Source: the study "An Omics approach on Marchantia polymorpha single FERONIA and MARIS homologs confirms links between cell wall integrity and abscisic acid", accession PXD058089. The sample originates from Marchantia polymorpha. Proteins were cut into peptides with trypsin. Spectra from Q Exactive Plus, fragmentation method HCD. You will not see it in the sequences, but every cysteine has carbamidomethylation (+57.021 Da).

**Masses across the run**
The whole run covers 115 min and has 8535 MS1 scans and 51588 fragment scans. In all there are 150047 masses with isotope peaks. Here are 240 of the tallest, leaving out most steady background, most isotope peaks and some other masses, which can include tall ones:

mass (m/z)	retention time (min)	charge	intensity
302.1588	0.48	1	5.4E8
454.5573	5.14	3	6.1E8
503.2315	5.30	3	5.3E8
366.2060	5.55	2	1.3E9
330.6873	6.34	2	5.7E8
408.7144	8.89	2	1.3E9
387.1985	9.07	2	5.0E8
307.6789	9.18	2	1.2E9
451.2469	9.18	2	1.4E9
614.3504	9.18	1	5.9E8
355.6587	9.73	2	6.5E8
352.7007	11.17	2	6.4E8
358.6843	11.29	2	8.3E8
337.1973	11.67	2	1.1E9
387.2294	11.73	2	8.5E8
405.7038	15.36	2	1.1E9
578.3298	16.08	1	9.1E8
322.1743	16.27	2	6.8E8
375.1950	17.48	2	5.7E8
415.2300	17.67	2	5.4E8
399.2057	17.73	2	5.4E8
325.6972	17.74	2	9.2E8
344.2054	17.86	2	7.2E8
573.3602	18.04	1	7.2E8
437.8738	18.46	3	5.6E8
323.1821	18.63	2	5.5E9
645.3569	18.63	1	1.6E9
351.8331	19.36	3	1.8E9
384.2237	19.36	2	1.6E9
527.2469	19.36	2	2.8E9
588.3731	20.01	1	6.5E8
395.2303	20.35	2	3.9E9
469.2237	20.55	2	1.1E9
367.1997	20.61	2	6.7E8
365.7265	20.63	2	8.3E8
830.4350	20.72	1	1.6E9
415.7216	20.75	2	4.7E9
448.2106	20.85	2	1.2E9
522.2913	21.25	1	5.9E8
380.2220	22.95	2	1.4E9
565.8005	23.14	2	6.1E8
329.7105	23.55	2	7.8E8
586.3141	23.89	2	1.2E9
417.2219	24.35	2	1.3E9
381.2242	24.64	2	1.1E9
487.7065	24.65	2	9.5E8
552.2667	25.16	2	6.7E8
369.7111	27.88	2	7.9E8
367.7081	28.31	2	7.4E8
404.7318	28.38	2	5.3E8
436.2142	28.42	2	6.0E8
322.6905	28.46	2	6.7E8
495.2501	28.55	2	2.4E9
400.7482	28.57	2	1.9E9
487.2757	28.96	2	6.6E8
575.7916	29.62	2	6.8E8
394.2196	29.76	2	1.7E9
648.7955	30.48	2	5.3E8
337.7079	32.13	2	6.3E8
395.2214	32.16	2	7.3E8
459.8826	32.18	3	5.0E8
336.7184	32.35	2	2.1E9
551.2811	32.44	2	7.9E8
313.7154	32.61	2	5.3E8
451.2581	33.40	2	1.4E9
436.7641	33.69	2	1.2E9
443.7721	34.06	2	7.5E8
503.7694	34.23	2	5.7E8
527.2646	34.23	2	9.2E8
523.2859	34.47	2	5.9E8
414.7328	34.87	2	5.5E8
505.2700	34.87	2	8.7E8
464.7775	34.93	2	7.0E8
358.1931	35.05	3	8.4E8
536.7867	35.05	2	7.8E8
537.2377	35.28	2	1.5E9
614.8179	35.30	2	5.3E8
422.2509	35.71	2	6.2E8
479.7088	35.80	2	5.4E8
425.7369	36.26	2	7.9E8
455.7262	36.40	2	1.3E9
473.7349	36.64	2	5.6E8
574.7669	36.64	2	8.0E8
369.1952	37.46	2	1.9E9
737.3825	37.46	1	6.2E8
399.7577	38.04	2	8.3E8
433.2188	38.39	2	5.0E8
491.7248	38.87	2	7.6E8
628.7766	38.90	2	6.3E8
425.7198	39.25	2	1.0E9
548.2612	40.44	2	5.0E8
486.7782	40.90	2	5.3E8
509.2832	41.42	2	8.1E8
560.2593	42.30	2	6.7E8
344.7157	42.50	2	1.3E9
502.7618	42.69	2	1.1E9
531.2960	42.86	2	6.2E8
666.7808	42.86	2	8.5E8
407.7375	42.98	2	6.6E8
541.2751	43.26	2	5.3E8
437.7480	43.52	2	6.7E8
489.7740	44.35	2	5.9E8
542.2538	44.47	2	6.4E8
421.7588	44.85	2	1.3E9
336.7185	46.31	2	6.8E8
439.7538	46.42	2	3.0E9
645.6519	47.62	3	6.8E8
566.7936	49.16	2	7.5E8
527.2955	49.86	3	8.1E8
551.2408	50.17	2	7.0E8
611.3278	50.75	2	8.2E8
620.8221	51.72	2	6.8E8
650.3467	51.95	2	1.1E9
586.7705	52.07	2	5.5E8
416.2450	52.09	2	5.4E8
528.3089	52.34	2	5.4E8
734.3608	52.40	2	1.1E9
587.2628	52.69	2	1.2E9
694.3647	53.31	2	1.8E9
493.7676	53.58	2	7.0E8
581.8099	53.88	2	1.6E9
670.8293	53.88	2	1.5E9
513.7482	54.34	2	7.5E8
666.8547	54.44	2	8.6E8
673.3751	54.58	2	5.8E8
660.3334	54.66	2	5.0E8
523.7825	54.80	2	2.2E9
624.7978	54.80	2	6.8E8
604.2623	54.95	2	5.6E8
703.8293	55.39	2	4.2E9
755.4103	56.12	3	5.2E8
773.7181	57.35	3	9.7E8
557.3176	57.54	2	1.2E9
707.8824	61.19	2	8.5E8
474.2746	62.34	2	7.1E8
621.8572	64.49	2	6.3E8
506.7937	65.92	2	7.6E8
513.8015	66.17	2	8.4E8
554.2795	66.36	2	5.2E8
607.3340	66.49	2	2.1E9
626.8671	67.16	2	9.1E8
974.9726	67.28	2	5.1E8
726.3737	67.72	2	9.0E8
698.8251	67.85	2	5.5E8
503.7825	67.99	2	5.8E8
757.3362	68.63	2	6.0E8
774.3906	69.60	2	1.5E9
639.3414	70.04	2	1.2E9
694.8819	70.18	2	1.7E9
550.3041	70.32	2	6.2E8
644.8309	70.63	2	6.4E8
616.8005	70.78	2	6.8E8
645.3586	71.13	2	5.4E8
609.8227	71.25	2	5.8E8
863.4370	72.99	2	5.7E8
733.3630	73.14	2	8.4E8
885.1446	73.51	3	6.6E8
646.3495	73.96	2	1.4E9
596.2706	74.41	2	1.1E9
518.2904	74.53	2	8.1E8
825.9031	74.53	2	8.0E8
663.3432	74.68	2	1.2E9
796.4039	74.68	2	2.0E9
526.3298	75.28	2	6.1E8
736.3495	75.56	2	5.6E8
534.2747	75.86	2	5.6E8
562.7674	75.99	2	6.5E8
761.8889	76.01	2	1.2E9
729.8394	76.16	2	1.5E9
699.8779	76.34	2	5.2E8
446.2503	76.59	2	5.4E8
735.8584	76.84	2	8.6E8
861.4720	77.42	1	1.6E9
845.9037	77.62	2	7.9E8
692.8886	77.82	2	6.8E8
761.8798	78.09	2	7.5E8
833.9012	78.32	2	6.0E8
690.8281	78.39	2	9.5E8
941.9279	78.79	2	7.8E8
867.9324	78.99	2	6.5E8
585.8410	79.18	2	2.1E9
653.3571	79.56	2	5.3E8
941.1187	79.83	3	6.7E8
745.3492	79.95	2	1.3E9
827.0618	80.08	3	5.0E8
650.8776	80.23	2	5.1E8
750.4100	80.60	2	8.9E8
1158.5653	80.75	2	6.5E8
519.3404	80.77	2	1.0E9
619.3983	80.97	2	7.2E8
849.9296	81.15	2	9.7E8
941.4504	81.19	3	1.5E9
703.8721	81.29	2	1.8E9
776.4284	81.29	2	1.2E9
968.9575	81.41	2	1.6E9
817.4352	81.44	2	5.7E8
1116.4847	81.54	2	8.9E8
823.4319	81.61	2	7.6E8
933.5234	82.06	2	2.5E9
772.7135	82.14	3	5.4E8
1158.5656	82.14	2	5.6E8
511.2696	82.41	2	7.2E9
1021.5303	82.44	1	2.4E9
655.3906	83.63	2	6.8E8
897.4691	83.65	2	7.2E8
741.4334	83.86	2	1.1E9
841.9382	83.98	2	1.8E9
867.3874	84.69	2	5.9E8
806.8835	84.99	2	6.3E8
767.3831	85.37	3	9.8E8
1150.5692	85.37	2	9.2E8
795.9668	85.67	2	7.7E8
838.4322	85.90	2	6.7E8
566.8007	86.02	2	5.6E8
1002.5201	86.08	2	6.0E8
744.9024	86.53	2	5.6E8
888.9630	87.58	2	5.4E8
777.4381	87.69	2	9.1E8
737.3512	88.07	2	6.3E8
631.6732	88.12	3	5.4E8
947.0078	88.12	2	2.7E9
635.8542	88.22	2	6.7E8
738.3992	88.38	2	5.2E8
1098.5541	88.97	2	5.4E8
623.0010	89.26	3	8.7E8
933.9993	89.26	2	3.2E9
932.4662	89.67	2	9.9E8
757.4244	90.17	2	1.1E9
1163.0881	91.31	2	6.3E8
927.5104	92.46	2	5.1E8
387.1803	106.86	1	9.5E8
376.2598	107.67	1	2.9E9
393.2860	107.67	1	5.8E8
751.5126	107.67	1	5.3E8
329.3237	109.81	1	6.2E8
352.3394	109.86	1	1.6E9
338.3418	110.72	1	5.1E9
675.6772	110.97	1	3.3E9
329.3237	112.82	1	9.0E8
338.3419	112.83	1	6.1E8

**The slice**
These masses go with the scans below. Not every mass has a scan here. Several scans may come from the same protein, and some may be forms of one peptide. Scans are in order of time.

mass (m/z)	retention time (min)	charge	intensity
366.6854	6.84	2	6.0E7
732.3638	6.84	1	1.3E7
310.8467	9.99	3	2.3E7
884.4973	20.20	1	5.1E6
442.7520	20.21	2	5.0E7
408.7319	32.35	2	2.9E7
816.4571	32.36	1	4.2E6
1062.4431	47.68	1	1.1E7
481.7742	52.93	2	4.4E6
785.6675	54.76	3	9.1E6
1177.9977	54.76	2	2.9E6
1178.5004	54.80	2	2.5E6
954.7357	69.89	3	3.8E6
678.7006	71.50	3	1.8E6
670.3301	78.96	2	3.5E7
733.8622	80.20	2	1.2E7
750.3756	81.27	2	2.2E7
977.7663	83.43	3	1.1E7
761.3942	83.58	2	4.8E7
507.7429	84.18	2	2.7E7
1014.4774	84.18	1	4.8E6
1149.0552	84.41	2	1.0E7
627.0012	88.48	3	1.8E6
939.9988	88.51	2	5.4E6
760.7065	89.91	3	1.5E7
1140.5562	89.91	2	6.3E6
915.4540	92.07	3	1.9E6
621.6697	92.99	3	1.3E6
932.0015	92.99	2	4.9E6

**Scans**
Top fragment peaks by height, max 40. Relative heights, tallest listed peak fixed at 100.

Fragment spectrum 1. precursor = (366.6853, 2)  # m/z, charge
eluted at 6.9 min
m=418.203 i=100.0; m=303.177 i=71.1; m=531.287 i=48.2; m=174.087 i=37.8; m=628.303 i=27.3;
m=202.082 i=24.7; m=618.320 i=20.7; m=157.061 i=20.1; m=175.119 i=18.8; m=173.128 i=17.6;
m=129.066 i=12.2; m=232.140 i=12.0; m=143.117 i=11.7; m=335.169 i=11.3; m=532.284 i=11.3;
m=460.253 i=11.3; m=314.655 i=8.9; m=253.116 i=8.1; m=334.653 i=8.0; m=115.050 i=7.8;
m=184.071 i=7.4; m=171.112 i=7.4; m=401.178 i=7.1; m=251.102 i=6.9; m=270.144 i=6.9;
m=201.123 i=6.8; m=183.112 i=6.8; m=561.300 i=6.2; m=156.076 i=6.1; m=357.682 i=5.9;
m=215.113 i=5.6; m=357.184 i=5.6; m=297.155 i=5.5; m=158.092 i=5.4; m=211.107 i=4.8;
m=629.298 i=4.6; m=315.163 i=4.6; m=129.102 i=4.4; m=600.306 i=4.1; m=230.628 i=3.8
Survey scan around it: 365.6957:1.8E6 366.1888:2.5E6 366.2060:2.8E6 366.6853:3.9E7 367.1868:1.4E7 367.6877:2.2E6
Ions assigned: y1 175.119; y2 232.140; y3 303.177; y4 418.203; y5 531.287; y6 618.320; b2 202.082; b3 315.163; y1-17 158.092; y2-17 215.113; y4-17 401.178; y6-18 600.306; b2-18 184.071; b3-18 297.155; a2 174.087; precursor-18(2+) 357.682; int AG 129.066; int SL-28 173.128; int SL-18 183.112; int SL 201.123
Match: NSLDAGR
ID confidence: 99%
Close rivals: none

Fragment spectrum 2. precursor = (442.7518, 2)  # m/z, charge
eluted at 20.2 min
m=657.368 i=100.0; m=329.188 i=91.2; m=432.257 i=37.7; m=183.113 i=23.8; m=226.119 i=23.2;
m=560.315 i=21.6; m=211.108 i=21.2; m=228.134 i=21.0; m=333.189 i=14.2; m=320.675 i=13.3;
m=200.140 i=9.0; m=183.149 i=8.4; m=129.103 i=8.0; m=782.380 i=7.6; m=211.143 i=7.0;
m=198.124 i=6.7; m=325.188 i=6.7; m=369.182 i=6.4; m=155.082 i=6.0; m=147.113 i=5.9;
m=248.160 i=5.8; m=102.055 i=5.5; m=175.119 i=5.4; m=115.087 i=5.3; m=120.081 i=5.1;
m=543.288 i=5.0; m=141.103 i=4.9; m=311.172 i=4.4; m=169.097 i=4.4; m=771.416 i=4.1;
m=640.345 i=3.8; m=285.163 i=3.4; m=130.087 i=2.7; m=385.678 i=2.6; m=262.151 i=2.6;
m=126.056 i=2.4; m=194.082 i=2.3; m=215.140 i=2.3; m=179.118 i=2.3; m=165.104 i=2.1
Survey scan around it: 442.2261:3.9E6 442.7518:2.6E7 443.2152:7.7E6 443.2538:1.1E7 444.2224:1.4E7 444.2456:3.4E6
Ions assigned: y1 175.119; y2 262.151; y3 333.189; y4 432.257; y5 560.315; y6 657.368; y6(2+) 329.188; y7 771.416; b2 228.134; b3 325.188; y5-17 543.288; y6-17 640.345; y6-17(2+) 320.675; b2-17 211.108; a2 200.140; int PQ-28 198.124; int PQ 226.119
Match: LNPQVASR
ID confidence: 99%
Close rivals: none

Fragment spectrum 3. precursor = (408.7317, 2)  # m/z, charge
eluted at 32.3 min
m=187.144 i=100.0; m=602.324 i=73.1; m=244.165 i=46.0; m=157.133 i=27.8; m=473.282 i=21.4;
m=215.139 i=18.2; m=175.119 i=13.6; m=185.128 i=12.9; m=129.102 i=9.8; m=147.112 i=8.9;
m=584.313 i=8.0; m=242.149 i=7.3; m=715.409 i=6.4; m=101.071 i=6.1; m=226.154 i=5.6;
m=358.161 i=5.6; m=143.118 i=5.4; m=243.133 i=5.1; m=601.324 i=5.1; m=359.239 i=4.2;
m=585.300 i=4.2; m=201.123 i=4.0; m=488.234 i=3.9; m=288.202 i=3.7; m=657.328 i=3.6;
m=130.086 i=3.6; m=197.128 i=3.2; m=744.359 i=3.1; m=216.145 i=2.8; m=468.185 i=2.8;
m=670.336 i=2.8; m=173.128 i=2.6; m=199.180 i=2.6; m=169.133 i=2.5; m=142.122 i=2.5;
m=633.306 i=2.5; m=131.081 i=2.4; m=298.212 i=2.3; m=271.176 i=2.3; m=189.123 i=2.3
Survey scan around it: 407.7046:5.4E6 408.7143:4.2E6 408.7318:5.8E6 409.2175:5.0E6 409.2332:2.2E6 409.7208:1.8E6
Ions assigned: y1 175.119; y2 288.202; y3 359.239; y4 473.282; y5 602.324; y6 715.409; b2 215.139; y2-17 271.176; y5-18 584.313; y5-17 585.300; b2-18 197.128; a2 187.144; int AL-28 157.133; int AL 185.128; int LE 243.133
Match: TLENALR
ID confidence: 99%
Close rivals: none

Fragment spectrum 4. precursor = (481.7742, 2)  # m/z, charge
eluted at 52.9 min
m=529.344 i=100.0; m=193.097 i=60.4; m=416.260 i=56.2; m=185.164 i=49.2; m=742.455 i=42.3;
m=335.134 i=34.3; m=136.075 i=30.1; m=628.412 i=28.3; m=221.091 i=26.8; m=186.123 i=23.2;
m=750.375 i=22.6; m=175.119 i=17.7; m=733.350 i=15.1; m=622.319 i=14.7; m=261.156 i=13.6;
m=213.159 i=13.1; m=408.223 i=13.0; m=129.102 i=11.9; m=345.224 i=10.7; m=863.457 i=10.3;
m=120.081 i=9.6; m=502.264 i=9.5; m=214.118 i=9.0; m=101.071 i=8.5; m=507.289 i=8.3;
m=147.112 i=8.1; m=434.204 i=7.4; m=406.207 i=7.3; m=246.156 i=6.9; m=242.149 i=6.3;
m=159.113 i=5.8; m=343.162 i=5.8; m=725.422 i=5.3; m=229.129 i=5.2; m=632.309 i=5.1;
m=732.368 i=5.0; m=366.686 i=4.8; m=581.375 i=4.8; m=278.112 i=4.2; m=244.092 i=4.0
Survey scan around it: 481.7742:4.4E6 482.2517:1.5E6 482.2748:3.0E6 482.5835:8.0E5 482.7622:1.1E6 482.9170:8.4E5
Ions assigned: y1 175.119; y2 246.156; y3 345.224; y4 416.260; y5 529.344; y6 628.412; y7 742.455; b2 221.091; b3 335.134; b4 434.204; y2-17 229.129; y7-17 725.422; a2 193.097; a4 406.207; int VI-28 185.164; int NV-28 186.123; int VI 213.159; int NV 214.118; int AVA 242.149; int YN 278.112; Y immonium 136.075
Match: GYNVIAVAR
ID confidence: 99%
Close rivals: none

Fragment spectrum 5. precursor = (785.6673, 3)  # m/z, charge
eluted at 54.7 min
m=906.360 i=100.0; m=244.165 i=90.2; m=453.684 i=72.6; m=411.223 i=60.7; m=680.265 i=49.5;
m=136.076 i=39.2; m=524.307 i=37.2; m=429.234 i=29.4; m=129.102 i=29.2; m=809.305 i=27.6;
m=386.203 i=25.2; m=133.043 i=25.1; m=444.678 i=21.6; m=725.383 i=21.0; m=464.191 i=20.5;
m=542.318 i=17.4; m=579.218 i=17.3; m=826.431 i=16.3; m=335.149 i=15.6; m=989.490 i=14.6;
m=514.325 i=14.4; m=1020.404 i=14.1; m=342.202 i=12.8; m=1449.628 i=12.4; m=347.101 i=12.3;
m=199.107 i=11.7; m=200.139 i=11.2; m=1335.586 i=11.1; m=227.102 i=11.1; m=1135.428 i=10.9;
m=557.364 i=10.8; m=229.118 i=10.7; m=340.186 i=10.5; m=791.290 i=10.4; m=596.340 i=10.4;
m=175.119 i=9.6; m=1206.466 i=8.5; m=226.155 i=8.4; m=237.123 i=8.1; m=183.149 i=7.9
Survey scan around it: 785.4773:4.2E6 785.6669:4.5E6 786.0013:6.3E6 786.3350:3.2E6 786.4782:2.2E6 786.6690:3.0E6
Ions assigned: y1 175.119; y2 335.149; y3 464.191; y4 579.218; y5 680.265; y6 809.305; y7 906.360; y7(2+) 453.684; y8 1020.404; y9 1135.428; y10 1206.466; b2 200.139; b4 386.203; b6 596.340; b7 725.383; b8 826.431; b9 989.490; b12 1335.586; b13 1449.628; y6-18 791.290; y7-18(2+) 444.678; int PE-28 199.107; int PE 227.102; int PLE 340.186; int CAD 347.101; C(cam) immonium 133.043; Y immonium 136.076
Match: AKADPLETYCADNPETDECR
ID confidence: 99%
Close rivals: none

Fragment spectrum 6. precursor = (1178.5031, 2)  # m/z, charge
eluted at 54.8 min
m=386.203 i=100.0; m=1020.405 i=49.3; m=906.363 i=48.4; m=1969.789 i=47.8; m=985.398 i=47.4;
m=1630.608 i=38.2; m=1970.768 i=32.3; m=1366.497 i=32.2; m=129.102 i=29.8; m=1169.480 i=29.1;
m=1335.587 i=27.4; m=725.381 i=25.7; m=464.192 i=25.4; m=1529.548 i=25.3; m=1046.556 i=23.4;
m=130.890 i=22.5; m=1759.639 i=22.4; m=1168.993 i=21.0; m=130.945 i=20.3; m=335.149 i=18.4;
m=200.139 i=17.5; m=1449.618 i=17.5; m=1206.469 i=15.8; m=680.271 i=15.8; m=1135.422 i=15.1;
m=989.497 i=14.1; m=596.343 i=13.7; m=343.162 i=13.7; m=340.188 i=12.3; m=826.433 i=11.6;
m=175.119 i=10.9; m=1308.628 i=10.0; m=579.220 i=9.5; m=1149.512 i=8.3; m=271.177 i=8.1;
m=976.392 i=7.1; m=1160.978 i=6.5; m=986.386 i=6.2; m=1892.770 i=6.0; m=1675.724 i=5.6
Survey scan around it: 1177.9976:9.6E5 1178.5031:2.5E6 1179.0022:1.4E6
Ions assigned: y1 175.119; y2 335.149; y3 464.192; y4 579.220; y5 680.271; y7 906.363; y8 1020.405; y9 1135.422; y10 1206.469; y11 1366.497; y12 1529.548; y13 1630.608; y14 1759.639; y16 1969.789; y16(2+) 985.398; b2 200.139; b3 271.177; b4 386.203; b6 596.343; b7 725.381; b8 826.433; b9 989.497; b10 1149.512; b12 1335.587; b13 1449.618; b15 1675.724; y16-18(2+) 976.392; precursor-18(2+) 1168.993; precursor-17(2+) 1169.480; int PLE 340.188
Match: AKADPLETYCADNPETDECR at M+1
ID confidence: 99%
Close rivals: none

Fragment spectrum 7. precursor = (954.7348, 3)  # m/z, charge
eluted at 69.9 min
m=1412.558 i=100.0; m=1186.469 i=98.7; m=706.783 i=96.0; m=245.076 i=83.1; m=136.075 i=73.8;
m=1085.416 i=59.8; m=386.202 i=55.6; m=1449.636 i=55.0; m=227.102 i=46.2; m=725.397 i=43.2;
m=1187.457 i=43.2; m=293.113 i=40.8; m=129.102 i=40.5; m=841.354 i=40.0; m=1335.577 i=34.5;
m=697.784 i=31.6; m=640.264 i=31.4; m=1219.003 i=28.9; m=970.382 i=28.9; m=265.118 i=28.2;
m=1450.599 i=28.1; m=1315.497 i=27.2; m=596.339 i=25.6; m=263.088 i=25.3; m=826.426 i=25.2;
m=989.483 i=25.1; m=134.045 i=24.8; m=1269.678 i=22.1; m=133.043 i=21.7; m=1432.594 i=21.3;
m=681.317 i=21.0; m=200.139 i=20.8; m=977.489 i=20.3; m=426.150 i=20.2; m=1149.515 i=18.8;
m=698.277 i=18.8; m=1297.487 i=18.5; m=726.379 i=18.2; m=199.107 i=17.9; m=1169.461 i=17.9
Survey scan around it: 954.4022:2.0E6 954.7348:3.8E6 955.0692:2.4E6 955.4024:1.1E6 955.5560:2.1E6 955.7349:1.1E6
Ions assigned: y1 134.045; y2 263.088; y3 426.150; y5 681.317; y6 841.354; y7 970.382; y8 1085.416; y9 1186.469; y10 1315.497; y11 1412.558; y11(2+) 706.783; b2 200.139; b4 386.202; b6 596.339; b8 826.426; b9 989.483; b10 1149.515; b12 1335.577; b13 1449.636; y2-18 245.076; y10-18 1297.487; y11-18(2+) 697.784; y11-17(2+) 698.277; b13-17 1432.594; int PE-28 199.107; int PE 227.102; int TY 265.118; int YE 293.113; C(cam) immonium 133.043; Y immonium 136.075
Match: AKADPLETYCADNPETDECRVYED at M+1
ID confidence: 95%
Close rivals: none

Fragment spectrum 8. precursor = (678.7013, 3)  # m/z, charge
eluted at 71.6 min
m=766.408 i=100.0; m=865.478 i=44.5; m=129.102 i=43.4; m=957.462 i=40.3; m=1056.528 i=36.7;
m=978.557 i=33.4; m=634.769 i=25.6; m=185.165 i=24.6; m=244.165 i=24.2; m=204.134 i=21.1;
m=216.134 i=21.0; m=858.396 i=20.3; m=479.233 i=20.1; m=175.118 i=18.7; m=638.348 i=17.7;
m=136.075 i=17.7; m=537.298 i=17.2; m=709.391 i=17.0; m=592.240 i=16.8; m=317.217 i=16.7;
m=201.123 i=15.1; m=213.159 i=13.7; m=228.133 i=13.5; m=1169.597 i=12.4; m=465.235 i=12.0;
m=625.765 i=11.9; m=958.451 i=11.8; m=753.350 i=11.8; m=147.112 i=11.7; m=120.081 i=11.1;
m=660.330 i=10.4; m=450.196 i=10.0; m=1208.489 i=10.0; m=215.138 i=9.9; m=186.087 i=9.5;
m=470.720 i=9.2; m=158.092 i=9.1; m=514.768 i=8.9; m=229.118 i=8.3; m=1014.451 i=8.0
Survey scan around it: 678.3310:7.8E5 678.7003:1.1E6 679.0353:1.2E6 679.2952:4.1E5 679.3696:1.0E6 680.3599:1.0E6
Ions assigned: y1 147.112; y2 204.134; y3 317.217; y5 537.298; y6 638.348; y7 709.391; y8 766.408; y9 865.478; y10 978.557; b2 216.134; b8 858.396; b9 957.462; b9(2+) 479.233; b10 1056.528; y1-18 129.102; b9-17(2+) 470.720; int VI-28 185.165; int VI 213.159; int VGA 228.133; Y immonium 136.075
Match: SKSPQDTNVVIVGATGYIGK
ID confidence: 99%
Close rivals: none

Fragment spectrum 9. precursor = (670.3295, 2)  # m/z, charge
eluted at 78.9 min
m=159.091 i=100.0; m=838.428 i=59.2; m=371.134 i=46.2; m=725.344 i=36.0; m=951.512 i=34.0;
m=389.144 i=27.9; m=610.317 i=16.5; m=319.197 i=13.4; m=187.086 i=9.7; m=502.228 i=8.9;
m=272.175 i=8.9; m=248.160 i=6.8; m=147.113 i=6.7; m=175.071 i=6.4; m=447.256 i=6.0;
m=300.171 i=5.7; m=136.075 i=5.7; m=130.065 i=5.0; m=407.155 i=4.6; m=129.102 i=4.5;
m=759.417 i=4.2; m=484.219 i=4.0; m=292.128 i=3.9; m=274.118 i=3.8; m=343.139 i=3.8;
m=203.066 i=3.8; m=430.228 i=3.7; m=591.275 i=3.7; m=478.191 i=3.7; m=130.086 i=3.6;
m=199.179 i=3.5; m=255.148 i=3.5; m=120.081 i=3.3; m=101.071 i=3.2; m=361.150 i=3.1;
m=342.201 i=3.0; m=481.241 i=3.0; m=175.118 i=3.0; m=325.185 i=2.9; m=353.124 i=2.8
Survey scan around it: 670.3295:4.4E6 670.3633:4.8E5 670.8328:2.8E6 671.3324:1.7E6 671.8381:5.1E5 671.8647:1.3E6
Ions assigned: y1 147.113; y2 248.160; y3 319.197; y4 447.256; y5 610.317; y6 725.344; y7 838.428; y8 951.512; b2 203.066; b3 389.144; b4 502.228; y1-18 129.102; y1-17 130.086; y4-17 430.228; b3-18 371.134; b4-18 484.219; a2 175.071; a3 361.150; int WL-28 272.175; int SW 274.118; int YQ 292.128; int WL 300.171; int LID 342.201; int DYQ 407.155; int DYQA 478.191; Q immonium 101.071; Y immonium 136.075; W immonium 159.091
Match: DSWLIDYQATK
ID confidence: 99%
Close rivals: none

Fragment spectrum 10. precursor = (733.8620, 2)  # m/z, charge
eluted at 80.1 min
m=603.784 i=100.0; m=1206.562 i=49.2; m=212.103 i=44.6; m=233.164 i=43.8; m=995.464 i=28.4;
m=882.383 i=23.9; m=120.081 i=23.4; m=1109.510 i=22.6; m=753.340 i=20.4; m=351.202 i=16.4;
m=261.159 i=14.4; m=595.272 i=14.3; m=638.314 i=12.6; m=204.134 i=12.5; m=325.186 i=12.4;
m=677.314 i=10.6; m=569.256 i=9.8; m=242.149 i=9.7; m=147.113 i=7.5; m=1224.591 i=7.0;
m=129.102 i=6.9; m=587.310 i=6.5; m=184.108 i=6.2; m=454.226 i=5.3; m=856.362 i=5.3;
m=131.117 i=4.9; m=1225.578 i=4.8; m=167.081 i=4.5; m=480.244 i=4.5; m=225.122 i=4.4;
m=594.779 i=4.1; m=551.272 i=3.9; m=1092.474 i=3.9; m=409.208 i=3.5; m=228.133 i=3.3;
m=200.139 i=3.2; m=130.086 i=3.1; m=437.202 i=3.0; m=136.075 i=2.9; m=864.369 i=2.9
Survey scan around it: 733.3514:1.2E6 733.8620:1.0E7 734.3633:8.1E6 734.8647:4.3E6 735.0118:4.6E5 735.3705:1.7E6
Ions assigned: y1 147.113; y2 204.134; y3 351.202; y4 480.244; y6 638.314; y7 753.340; y8 882.383; y9 995.464; y10 1109.510; y11 1206.562; y11(2+) 603.784; y12(2+) 677.314; b2 261.159; y1-18 129.102; y1-17 130.086; y8-18 864.369; y10-17 1092.474; y11-18(2+) 594.779; y11-17(2+) 595.272; a2 233.164; int PN-28 184.108; int NL-28 200.139; int PN 212.103; int NL 228.133; int PNL 325.186; int PNLE 454.226; int PNLED 569.256; F immonium 120.081
Match: IFPNLEDSAEFGK
ID confidence: 99%
Close rivals: none

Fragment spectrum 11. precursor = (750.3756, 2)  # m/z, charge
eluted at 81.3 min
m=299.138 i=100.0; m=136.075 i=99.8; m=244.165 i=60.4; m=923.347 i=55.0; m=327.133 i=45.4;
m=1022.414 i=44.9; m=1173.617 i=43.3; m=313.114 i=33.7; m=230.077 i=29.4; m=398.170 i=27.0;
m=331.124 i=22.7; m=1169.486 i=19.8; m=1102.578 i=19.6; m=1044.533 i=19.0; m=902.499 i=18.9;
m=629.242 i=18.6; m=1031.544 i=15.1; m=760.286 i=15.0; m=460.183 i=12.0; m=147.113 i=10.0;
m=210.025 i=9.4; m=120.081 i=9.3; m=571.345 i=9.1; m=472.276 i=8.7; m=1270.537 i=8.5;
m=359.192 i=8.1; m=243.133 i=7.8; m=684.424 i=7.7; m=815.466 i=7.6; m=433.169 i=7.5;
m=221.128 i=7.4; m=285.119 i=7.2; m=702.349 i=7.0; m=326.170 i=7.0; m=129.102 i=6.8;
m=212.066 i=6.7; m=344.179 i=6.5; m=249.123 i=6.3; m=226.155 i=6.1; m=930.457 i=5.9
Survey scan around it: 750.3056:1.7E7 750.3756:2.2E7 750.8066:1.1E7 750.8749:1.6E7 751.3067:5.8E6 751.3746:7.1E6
Ions assigned: y1 147.113; y2 244.165; y3 359.192; y4 472.276; y5 571.345; y6 684.424; y7 815.466; y8 902.499; y9 1031.544; y10 1102.578; y11 1173.617; b2 327.133; b3 398.170; y1-18 129.102; y2-18 226.155; a2 299.138; int LDP 326.170; Y immonium 136.075
Match: YYAAESMLVLDPK
ID confidence: 99%
Close rivals: none

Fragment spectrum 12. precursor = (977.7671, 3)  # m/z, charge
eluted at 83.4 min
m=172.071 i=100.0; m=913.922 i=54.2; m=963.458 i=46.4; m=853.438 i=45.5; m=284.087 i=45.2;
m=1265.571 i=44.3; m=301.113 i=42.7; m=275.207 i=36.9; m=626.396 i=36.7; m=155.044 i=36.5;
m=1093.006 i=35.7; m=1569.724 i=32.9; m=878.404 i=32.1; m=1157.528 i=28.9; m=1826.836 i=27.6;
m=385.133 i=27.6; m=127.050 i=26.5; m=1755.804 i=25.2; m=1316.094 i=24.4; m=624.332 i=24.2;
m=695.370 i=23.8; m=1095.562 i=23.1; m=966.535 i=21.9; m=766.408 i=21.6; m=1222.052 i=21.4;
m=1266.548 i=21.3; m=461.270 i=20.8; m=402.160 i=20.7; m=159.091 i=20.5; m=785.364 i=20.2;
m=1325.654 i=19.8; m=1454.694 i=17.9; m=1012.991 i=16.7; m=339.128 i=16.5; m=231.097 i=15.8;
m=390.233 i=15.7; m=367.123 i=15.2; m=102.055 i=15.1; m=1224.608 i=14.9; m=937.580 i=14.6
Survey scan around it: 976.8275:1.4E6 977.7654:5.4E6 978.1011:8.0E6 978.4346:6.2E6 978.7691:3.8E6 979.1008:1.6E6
Ions assigned: y2 275.207; y3 390.233; y4 461.270; y5 624.332; y6 695.370; y7 766.408; y8 853.438; y10 1095.562; y11 1224.608; y12 1325.654; y13 1454.694; y14 1569.724; y14(2+) 785.364; y15 1755.804; y15(2+) 878.404; y16 1826.836; y16(2+) 913.922; y17(2+) 963.458; y18(2+) 1012.991; y19(2+) 1093.006; y20(2+) 1157.528; y21(2+) 1222.052; y22(2+) 1265.571; y23(2+) 1316.094; b2 172.071; b3 301.113; b4 402.160; b2-17 155.044; b3-17 284.087; b4-17 385.133; int ET 231.097; E immonium 102.055; W immonium 159.091
Match: GNETSEECVVAWDETEELSAAYADKK
ID confidence: 99%
Close rivals: none

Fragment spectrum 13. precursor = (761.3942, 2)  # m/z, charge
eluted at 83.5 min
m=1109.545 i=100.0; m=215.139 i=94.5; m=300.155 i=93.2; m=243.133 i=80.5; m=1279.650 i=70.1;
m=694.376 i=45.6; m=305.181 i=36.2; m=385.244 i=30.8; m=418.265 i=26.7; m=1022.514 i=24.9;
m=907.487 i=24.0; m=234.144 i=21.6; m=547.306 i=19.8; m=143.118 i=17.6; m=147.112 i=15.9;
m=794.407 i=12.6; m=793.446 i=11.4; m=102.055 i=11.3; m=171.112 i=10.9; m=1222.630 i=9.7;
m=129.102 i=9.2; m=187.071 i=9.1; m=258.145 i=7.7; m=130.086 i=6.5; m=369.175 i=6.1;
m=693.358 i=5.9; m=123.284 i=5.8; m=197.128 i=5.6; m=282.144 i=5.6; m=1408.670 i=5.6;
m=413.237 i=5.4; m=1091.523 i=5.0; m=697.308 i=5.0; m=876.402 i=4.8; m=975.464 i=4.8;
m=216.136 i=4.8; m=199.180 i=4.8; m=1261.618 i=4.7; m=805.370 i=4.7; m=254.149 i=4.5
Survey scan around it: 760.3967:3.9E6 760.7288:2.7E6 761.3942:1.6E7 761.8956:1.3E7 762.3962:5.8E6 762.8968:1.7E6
Ions assigned: y1 147.112; y2 234.144; y3 305.181; y4 418.265; y5 547.306; y6 694.376; y7 793.446; y8 907.487; y9 1022.514; y10 1109.545; y11 1222.630; y12 1279.650; b2 243.133; b3 300.155; b4 413.237; y1-18 129.102; y1-17 130.086; y2-18 216.136; b3-18 282.144; a2 215.139; a4 385.244; int GL-28 143.118; int GL 171.112; int EG 187.071; int GLS 258.145; E immonium 102.055
Match: LEGLSDNVFEIASK
ID confidence: 99%
Close rivals: none

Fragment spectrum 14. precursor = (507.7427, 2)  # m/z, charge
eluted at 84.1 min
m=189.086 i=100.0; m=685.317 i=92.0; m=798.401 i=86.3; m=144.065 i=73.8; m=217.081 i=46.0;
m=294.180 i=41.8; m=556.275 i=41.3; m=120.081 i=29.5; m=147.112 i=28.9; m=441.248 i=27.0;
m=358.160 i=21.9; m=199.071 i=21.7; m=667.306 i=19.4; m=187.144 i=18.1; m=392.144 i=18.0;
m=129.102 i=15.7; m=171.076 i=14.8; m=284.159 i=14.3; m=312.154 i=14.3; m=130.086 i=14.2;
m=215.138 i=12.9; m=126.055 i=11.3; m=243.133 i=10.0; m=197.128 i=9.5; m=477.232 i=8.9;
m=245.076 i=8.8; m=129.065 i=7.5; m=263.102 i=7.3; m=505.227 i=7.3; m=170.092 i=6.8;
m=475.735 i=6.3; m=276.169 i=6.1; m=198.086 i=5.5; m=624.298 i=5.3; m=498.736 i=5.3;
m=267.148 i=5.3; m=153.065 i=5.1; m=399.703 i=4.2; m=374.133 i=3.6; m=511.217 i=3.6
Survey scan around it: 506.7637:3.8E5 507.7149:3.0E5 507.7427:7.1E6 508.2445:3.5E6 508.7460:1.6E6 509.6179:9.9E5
Ions assigned: y1 147.112; y2 294.180; y3 441.248; y4 556.275; y5 685.317; y6 798.401; y6(2+) 399.703; b2 217.081; y1-18 129.102; y1-17 130.086; y2-18 276.169; y5-18 667.306; b2-18 199.071; b3-18 312.154; a2 189.086; precursor-18(2+) 498.736; int TL-28 187.144; int TL-18 197.128; int TL 215.138; int LE 243.133; int ED 245.076; int DF 263.102; int LED 358.160; int EDF-18 374.133; int EDF 392.144; int LEDF 505.227; F immonium 120.081
Match: DTLEDFFK
ID confidence: 99%
Close rivals: none

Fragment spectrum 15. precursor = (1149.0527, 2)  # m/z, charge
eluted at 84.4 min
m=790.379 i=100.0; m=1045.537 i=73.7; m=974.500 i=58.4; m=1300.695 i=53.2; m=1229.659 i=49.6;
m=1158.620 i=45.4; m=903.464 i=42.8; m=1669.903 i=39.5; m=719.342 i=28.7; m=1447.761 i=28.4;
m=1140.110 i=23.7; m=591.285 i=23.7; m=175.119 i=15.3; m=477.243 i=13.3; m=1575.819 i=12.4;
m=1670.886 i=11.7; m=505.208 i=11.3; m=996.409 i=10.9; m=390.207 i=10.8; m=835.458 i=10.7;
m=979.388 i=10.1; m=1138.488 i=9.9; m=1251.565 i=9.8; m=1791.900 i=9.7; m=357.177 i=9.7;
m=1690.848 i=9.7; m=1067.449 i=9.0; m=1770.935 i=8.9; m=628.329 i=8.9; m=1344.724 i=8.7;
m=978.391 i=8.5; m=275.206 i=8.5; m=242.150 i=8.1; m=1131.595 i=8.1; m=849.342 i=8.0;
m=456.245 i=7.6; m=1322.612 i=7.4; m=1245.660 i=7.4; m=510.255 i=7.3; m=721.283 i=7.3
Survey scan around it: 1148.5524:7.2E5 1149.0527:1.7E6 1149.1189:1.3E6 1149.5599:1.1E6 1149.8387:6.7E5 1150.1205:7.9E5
Ions assigned: y1 175.119; y4 390.207; y5 477.243; y6 591.285; y7 719.342; y8 790.379; y9 903.464; y10 974.500; y11 1045.537; y12 1158.620; y13 1229.659; y14 1300.695; y15 1447.761; y16 1575.819; y17 1690.848; y18 1791.900; b5 505.208; b7 721.283; b8 849.342; b9 996.409; b10 1067.449; b11 1138.488; b12 1251.565; b13 1322.612; b9-18 978.391; b9-17 979.388
Match: AATNM[Oxidation]TDQFAALAAIAQNSGSAR at M+1
ID confidence: 99%
Close rivals: none

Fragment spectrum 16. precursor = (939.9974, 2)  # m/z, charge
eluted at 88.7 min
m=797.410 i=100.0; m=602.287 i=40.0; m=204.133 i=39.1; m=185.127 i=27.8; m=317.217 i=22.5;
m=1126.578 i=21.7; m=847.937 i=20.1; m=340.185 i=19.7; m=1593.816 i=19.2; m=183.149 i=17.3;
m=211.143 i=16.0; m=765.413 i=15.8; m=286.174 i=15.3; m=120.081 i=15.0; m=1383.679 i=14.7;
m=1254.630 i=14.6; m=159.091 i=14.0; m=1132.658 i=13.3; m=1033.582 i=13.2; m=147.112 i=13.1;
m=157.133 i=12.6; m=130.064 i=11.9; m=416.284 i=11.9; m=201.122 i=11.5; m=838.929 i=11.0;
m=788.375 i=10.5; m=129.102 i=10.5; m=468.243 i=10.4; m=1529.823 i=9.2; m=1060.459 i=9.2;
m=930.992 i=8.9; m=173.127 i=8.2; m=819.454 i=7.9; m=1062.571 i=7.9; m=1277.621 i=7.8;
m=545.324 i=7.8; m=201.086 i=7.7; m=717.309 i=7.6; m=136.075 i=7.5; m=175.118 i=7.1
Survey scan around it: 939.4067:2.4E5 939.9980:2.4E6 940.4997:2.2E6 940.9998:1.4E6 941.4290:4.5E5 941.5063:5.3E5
Ions assigned: y1 147.112; y2 204.133; y3 317.217; y4 416.284; y5 545.324; y10 1126.578; y11 1254.630; y12 1383.679; y14 1593.816; y14(2+) 797.410; y15(2+) 847.937; b2 185.127; b3 286.174; y1-18 129.102; y14-64 1529.823; y14-64(2+) 765.413; y15-18(2+) 838.929; a2 157.133; precursor-18(2+) 930.992; int PL-28 183.149; int PL 211.143; int PLE 340.185; int PLEQ 468.243; Y immonium 136.075
Match: ALTPLEQGTM[Oxidation]LYEVIGK
ID confidence: 99%
Close rivals: none

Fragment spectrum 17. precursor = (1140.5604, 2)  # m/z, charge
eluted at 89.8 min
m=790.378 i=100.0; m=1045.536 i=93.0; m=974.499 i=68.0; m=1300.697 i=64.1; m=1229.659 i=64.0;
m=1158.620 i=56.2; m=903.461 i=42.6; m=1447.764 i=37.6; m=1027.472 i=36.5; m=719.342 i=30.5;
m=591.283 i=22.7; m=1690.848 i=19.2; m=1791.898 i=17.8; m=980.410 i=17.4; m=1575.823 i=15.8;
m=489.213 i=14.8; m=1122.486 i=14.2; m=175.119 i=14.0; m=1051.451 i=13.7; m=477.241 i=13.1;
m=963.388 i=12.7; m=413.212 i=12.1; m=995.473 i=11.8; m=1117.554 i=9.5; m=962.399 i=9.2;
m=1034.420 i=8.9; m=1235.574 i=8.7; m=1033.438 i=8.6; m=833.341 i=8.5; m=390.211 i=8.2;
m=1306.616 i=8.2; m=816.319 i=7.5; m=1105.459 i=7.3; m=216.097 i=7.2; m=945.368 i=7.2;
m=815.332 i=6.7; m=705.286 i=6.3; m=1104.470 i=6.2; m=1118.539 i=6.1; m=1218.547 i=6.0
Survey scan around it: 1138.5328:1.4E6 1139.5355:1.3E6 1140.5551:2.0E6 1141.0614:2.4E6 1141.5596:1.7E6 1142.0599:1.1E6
Ions assigned: y1 175.119; y4 390.211; y5 477.241; y6 591.283; y7 719.342; y8 790.378; y9 903.461; y10 974.499; y11 1045.536; y12 1158.620; y13 1229.659; y14 1300.697; y15 1447.764; y16 1575.823; y17 1690.848; y18 1791.898; b5 489.213; b7 705.286; b8 833.341; b9 980.410; b10 1051.451; b11 1122.486; b12 1235.574; b13 1306.616; b8-18 815.332; b8-17 816.319; b9-18 962.399; b9-17 963.388; b10-18 1033.438; b10-17 1034.420; b11-18 1104.470; b11-17 1105.459; b12-17 1218.547; int TN 216.097
Match: AATNMTDQFAALAAIAQNSGSAR
ID confidence: 99%
Close rivals: none

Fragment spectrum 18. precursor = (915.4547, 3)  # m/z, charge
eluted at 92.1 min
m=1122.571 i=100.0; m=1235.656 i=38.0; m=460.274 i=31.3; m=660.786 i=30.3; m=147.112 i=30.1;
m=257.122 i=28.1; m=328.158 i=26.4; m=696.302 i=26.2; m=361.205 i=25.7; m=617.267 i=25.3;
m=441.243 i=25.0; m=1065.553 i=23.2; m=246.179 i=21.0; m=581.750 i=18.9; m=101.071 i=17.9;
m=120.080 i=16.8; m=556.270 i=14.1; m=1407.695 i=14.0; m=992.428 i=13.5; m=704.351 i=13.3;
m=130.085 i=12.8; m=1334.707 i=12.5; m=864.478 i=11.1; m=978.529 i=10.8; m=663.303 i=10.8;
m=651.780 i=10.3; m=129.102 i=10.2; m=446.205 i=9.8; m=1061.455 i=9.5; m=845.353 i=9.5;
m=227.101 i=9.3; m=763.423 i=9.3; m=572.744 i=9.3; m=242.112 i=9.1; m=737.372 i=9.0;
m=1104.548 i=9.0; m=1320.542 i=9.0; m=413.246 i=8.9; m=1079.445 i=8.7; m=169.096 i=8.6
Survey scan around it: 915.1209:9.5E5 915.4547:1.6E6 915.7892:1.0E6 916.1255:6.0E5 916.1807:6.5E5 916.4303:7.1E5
Ions assigned: y1 147.112; y6 737.372; y12 1407.695; y12(2+) 704.351; b4 446.205; y1-18 129.102; y1-17 130.085; Q immonium 101.071
Match: NM[Oxidation]ALVYLASLDEPETTELAVQEYK at M+1
ID confidence: 60%
Close rivals: none

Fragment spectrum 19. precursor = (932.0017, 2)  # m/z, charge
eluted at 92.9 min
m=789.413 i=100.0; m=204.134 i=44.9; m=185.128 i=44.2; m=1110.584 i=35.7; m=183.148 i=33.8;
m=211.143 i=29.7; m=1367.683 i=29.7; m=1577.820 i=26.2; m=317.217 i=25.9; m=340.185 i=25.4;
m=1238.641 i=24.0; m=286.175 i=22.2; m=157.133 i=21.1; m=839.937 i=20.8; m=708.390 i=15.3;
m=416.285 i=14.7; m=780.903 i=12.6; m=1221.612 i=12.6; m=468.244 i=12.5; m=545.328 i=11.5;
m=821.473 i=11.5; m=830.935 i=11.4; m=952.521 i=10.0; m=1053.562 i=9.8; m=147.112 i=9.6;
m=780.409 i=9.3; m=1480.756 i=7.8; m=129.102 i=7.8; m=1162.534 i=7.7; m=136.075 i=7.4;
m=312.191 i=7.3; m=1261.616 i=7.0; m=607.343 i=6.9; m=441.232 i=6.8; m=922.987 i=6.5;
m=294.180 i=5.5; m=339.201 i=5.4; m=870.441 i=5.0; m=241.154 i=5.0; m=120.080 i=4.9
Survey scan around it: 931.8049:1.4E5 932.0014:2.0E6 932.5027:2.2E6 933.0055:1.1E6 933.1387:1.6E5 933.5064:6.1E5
Compared with scan 16, this peptide measures about 15.99 Da lighter. Recurring here: scan 16's b2, b3, y1, y2, y3, y4 and y5. Shifted by that mass, divided by the ion's charge: scan 16's y10 to 1110.584, y11 to 1238.641, y12 to 1367.683, y14 to 1577.820, y14(2+) to 789.413.
Ions assigned: y1 147.112; y2 204.134; y3 317.217; y4 416.285; y5 545.328; y6 708.390; y7 821.473; y8 952.521; y9 1053.562; y10 1110.584; y11 1238.641; y12 1367.683; y13 1480.756; y14 1577.820; y14(2+) 789.413; y15(2+) 839.937; b2 185.128; b3 286.175; y1-18 129.102; y8-17(2+) 468.244; y11-17 1221.612; y14-18(2+) 780.409; y14-17(2+) 780.903; y15-18(2+) 830.935; b6-18 607.343; a2 157.133; precursor-18(2+) 922.987; int PL-28 183.148; int PL 211.143; int LTP-18 294.180; int LTP 312.191; int PLE 340.185; int TPLE 441.232; Y immonium 136.075
Match: ALTPLEQGTMLYEVIGK
ID confidence: 99%
Close rivals: none

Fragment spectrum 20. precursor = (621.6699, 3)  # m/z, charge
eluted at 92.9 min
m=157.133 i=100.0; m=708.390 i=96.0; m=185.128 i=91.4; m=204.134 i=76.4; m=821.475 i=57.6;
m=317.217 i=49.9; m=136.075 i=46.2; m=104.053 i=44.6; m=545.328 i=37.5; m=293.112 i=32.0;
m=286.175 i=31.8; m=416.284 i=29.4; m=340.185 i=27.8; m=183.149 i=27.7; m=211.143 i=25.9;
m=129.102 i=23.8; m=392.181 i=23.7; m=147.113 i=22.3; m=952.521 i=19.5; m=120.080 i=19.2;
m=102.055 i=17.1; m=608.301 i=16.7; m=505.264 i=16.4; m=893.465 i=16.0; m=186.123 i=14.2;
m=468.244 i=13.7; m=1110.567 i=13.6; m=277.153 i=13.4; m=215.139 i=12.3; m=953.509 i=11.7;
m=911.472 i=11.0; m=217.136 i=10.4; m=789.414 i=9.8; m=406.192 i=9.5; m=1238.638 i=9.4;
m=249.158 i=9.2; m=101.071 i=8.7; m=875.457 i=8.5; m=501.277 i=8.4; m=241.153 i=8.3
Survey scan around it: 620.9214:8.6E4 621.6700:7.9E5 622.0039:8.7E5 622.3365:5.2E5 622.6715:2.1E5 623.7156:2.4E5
The same neutral mass as scan 19, at another charge and at about the same time. Recurring here: scan 19's y3, y4, y5, y6, y7, y8, y11 and y14(2+).
Ions assigned: y1 147.113; y2 204.134; y3 317.217; y4 416.284; y5 545.328; y6 708.390; y7 821.475; y8 952.521; y11 1238.638; y14(2+) 789.414; b2 185.128; b3 286.175; b9 911.472; y1-18 129.102; y2-18 186.123; y8-17(2+) 468.244; b9-18 893.465; a2 157.133; int PL-28 183.149; int PL 211.143; int LT 215.139; int LY-28 249.158; int LY 277.153; int YE 293.112; int PLE 340.185; int YEV 392.181; int LYEV 505.264; Q immonium 101.071; E immonium 102.055; M immonium 104.053; Y immonium 136.075
Match: ALTPLEQGTMLYEVIGK
ID confidence: 99%
Close rivals: none

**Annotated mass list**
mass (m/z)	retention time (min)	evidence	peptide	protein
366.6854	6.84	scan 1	NSLDAGR	Divinyl chlorophyllide a 8-vinyl-reductase, chloroplastic (A0AAF6BKH3)
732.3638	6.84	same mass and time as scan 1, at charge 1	NSLDAGR	Divinyl chlorophyllide a 8-vinyl-reductase, chloroplastic (A0AAF6BKH3)
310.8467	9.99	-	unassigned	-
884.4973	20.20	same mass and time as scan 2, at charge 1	LNPQVASR	Puromycin-sensitive aminopeptidase (A0A2R6X1M0)
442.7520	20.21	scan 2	LNPQVASR	Puromycin-sensitive aminopeptidase (A0A2R6X1M0)
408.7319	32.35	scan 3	TLENALR	Divinyl chlorophyllide a 8-vinyl-reductase, chloroplastic (A0AAF6BKH3)
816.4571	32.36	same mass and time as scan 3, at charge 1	TLENALR	Divinyl chlorophyllide a 8-vinyl-reductase, chloroplastic (A0AAF6BKH3)
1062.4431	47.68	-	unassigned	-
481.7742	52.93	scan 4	GYNVIAVAR	Divinyl chlorophyllide a 8-vinyl-reductase, chloroplastic (A0AAF6BKH3)
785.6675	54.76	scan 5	AKADPLETYCADNPETDECR	CP12 domain-containing protein (A0A176VXM0)
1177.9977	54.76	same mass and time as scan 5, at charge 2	AKADPLETYCADNPETDECR	CP12 domain-containing protein (A0A176VXM0)
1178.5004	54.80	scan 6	AKADPLETYCADNPETDECR at M+1	CP12 domain-containing protein (A0A176VXM0)
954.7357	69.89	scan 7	AKADPLETYCADNPETDECRVYED at M+1	CP12 domain-containing protein (A0A176VXM0)
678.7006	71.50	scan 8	SKSPQDTNVVIVGATGYIGK	Divinyl chlorophyllide a 8-vinyl-reductase, chloroplastic (A0AAF6BKH3)
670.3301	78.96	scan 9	DSWLIDYQATK	Divinyl chlorophyllide a 8-vinyl-reductase, chloroplastic (A0AAF6BKH3)
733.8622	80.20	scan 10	IFPNLEDSAEFGK	Divinyl chlorophyllide a 8-vinyl-reductase, chloroplastic (A0AAF6BKH3)
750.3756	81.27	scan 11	YYAAESMLVLDPK	Divinyl chlorophyllide a 8-vinyl-reductase, chloroplastic (A0AAF6BKH3)
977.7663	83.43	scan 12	GNETSEECVVAWDETEELSAAYADKK	CP12 domain-containing protein (A0A176VXM0)
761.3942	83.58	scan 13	LEGLSDNVFEIASK	Puromycin-sensitive aminopeptidase (A0A2R6X1M0)
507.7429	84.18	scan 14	DTLEDFFK	Divinyl chlorophyllide a 8-vinyl-reductase, chloroplastic (A0AAF6BKH3)
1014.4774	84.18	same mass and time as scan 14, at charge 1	DTLEDFFK	Divinyl chlorophyllide a 8-vinyl-reductase, chloroplastic (A0AAF6BKH3)
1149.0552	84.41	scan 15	AATNM[Oxidation]TDQFAALAAIAQNSGSAR at M+1	Puromycin-sensitive aminopeptidase (A0A2R6X1M0)
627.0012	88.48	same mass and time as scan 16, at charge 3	ALTPLEQGTM[Oxidation]LYEVIGK	Divinyl chlorophyllide a 8-vinyl-reductase, chloroplastic (A0AAF6BKH3)
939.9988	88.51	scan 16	ALTPLEQGTM[Oxidation]LYEVIGK	Divinyl chlorophyllide a 8-vinyl-reductase, chloroplastic (A0AAF6BKH3)
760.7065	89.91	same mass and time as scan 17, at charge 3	AATNMTDQFAALAAIAQNSGSAR	Puromycin-sensitive aminopeptidase (A0A2R6X1M0)
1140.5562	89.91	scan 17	AATNMTDQFAALAAIAQNSGSAR	Puromycin-sensitive aminopeptidase (A0A2R6X1M0)
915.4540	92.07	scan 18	NM[Oxidation]ALVYLASLDEPETTELAVQEYK at M+1 (uncertain)	Puromycin-sensitive aminopeptidase (A0A2R6X1M0), if the peptide is right
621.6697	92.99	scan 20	ALTPLEQGTMLYEVIGK	Divinyl chlorophyllide a 8-vinyl-reductase, chloroplastic (A0AAF6BKH3)
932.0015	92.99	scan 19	ALTPLEQGTMLYEVIGK	Divinyl chlorophyllide a 8-vinyl-reductase, chloroplastic (A0AAF6BKH3)

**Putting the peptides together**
- Scans 1, 3, 4, 8, 9, 10, 11, 14, 16, 19 and 20: 9 peptides of Divinyl chlorophyllide a 8-vinyl-reductase, chloroplastic (Mp_5g20690, A0AAF6BKH3). These scans cover residues 92-111, 121-129, 162-168, 190-207, 319-335, 360-372, 376-388 and 403-410 of its 429 residues.
- Scans 2, 13, 15 and 17: 3 peptides of Puromycin-sensitive aminopeptidase (MARPO_0042s0035, A0A2R6X1M0). These scans cover residues 826-848, 937-944 and 973-986 of its 990 residues. Scan 18 may belong here too.
- Scans 5, 6, 7 and 12: 3 peptides of CP12 domain-containing protein (AXG93_3217s1500, A0A176VXM0). These scans cover residues 131-156 and 159-182 of its 182 residues.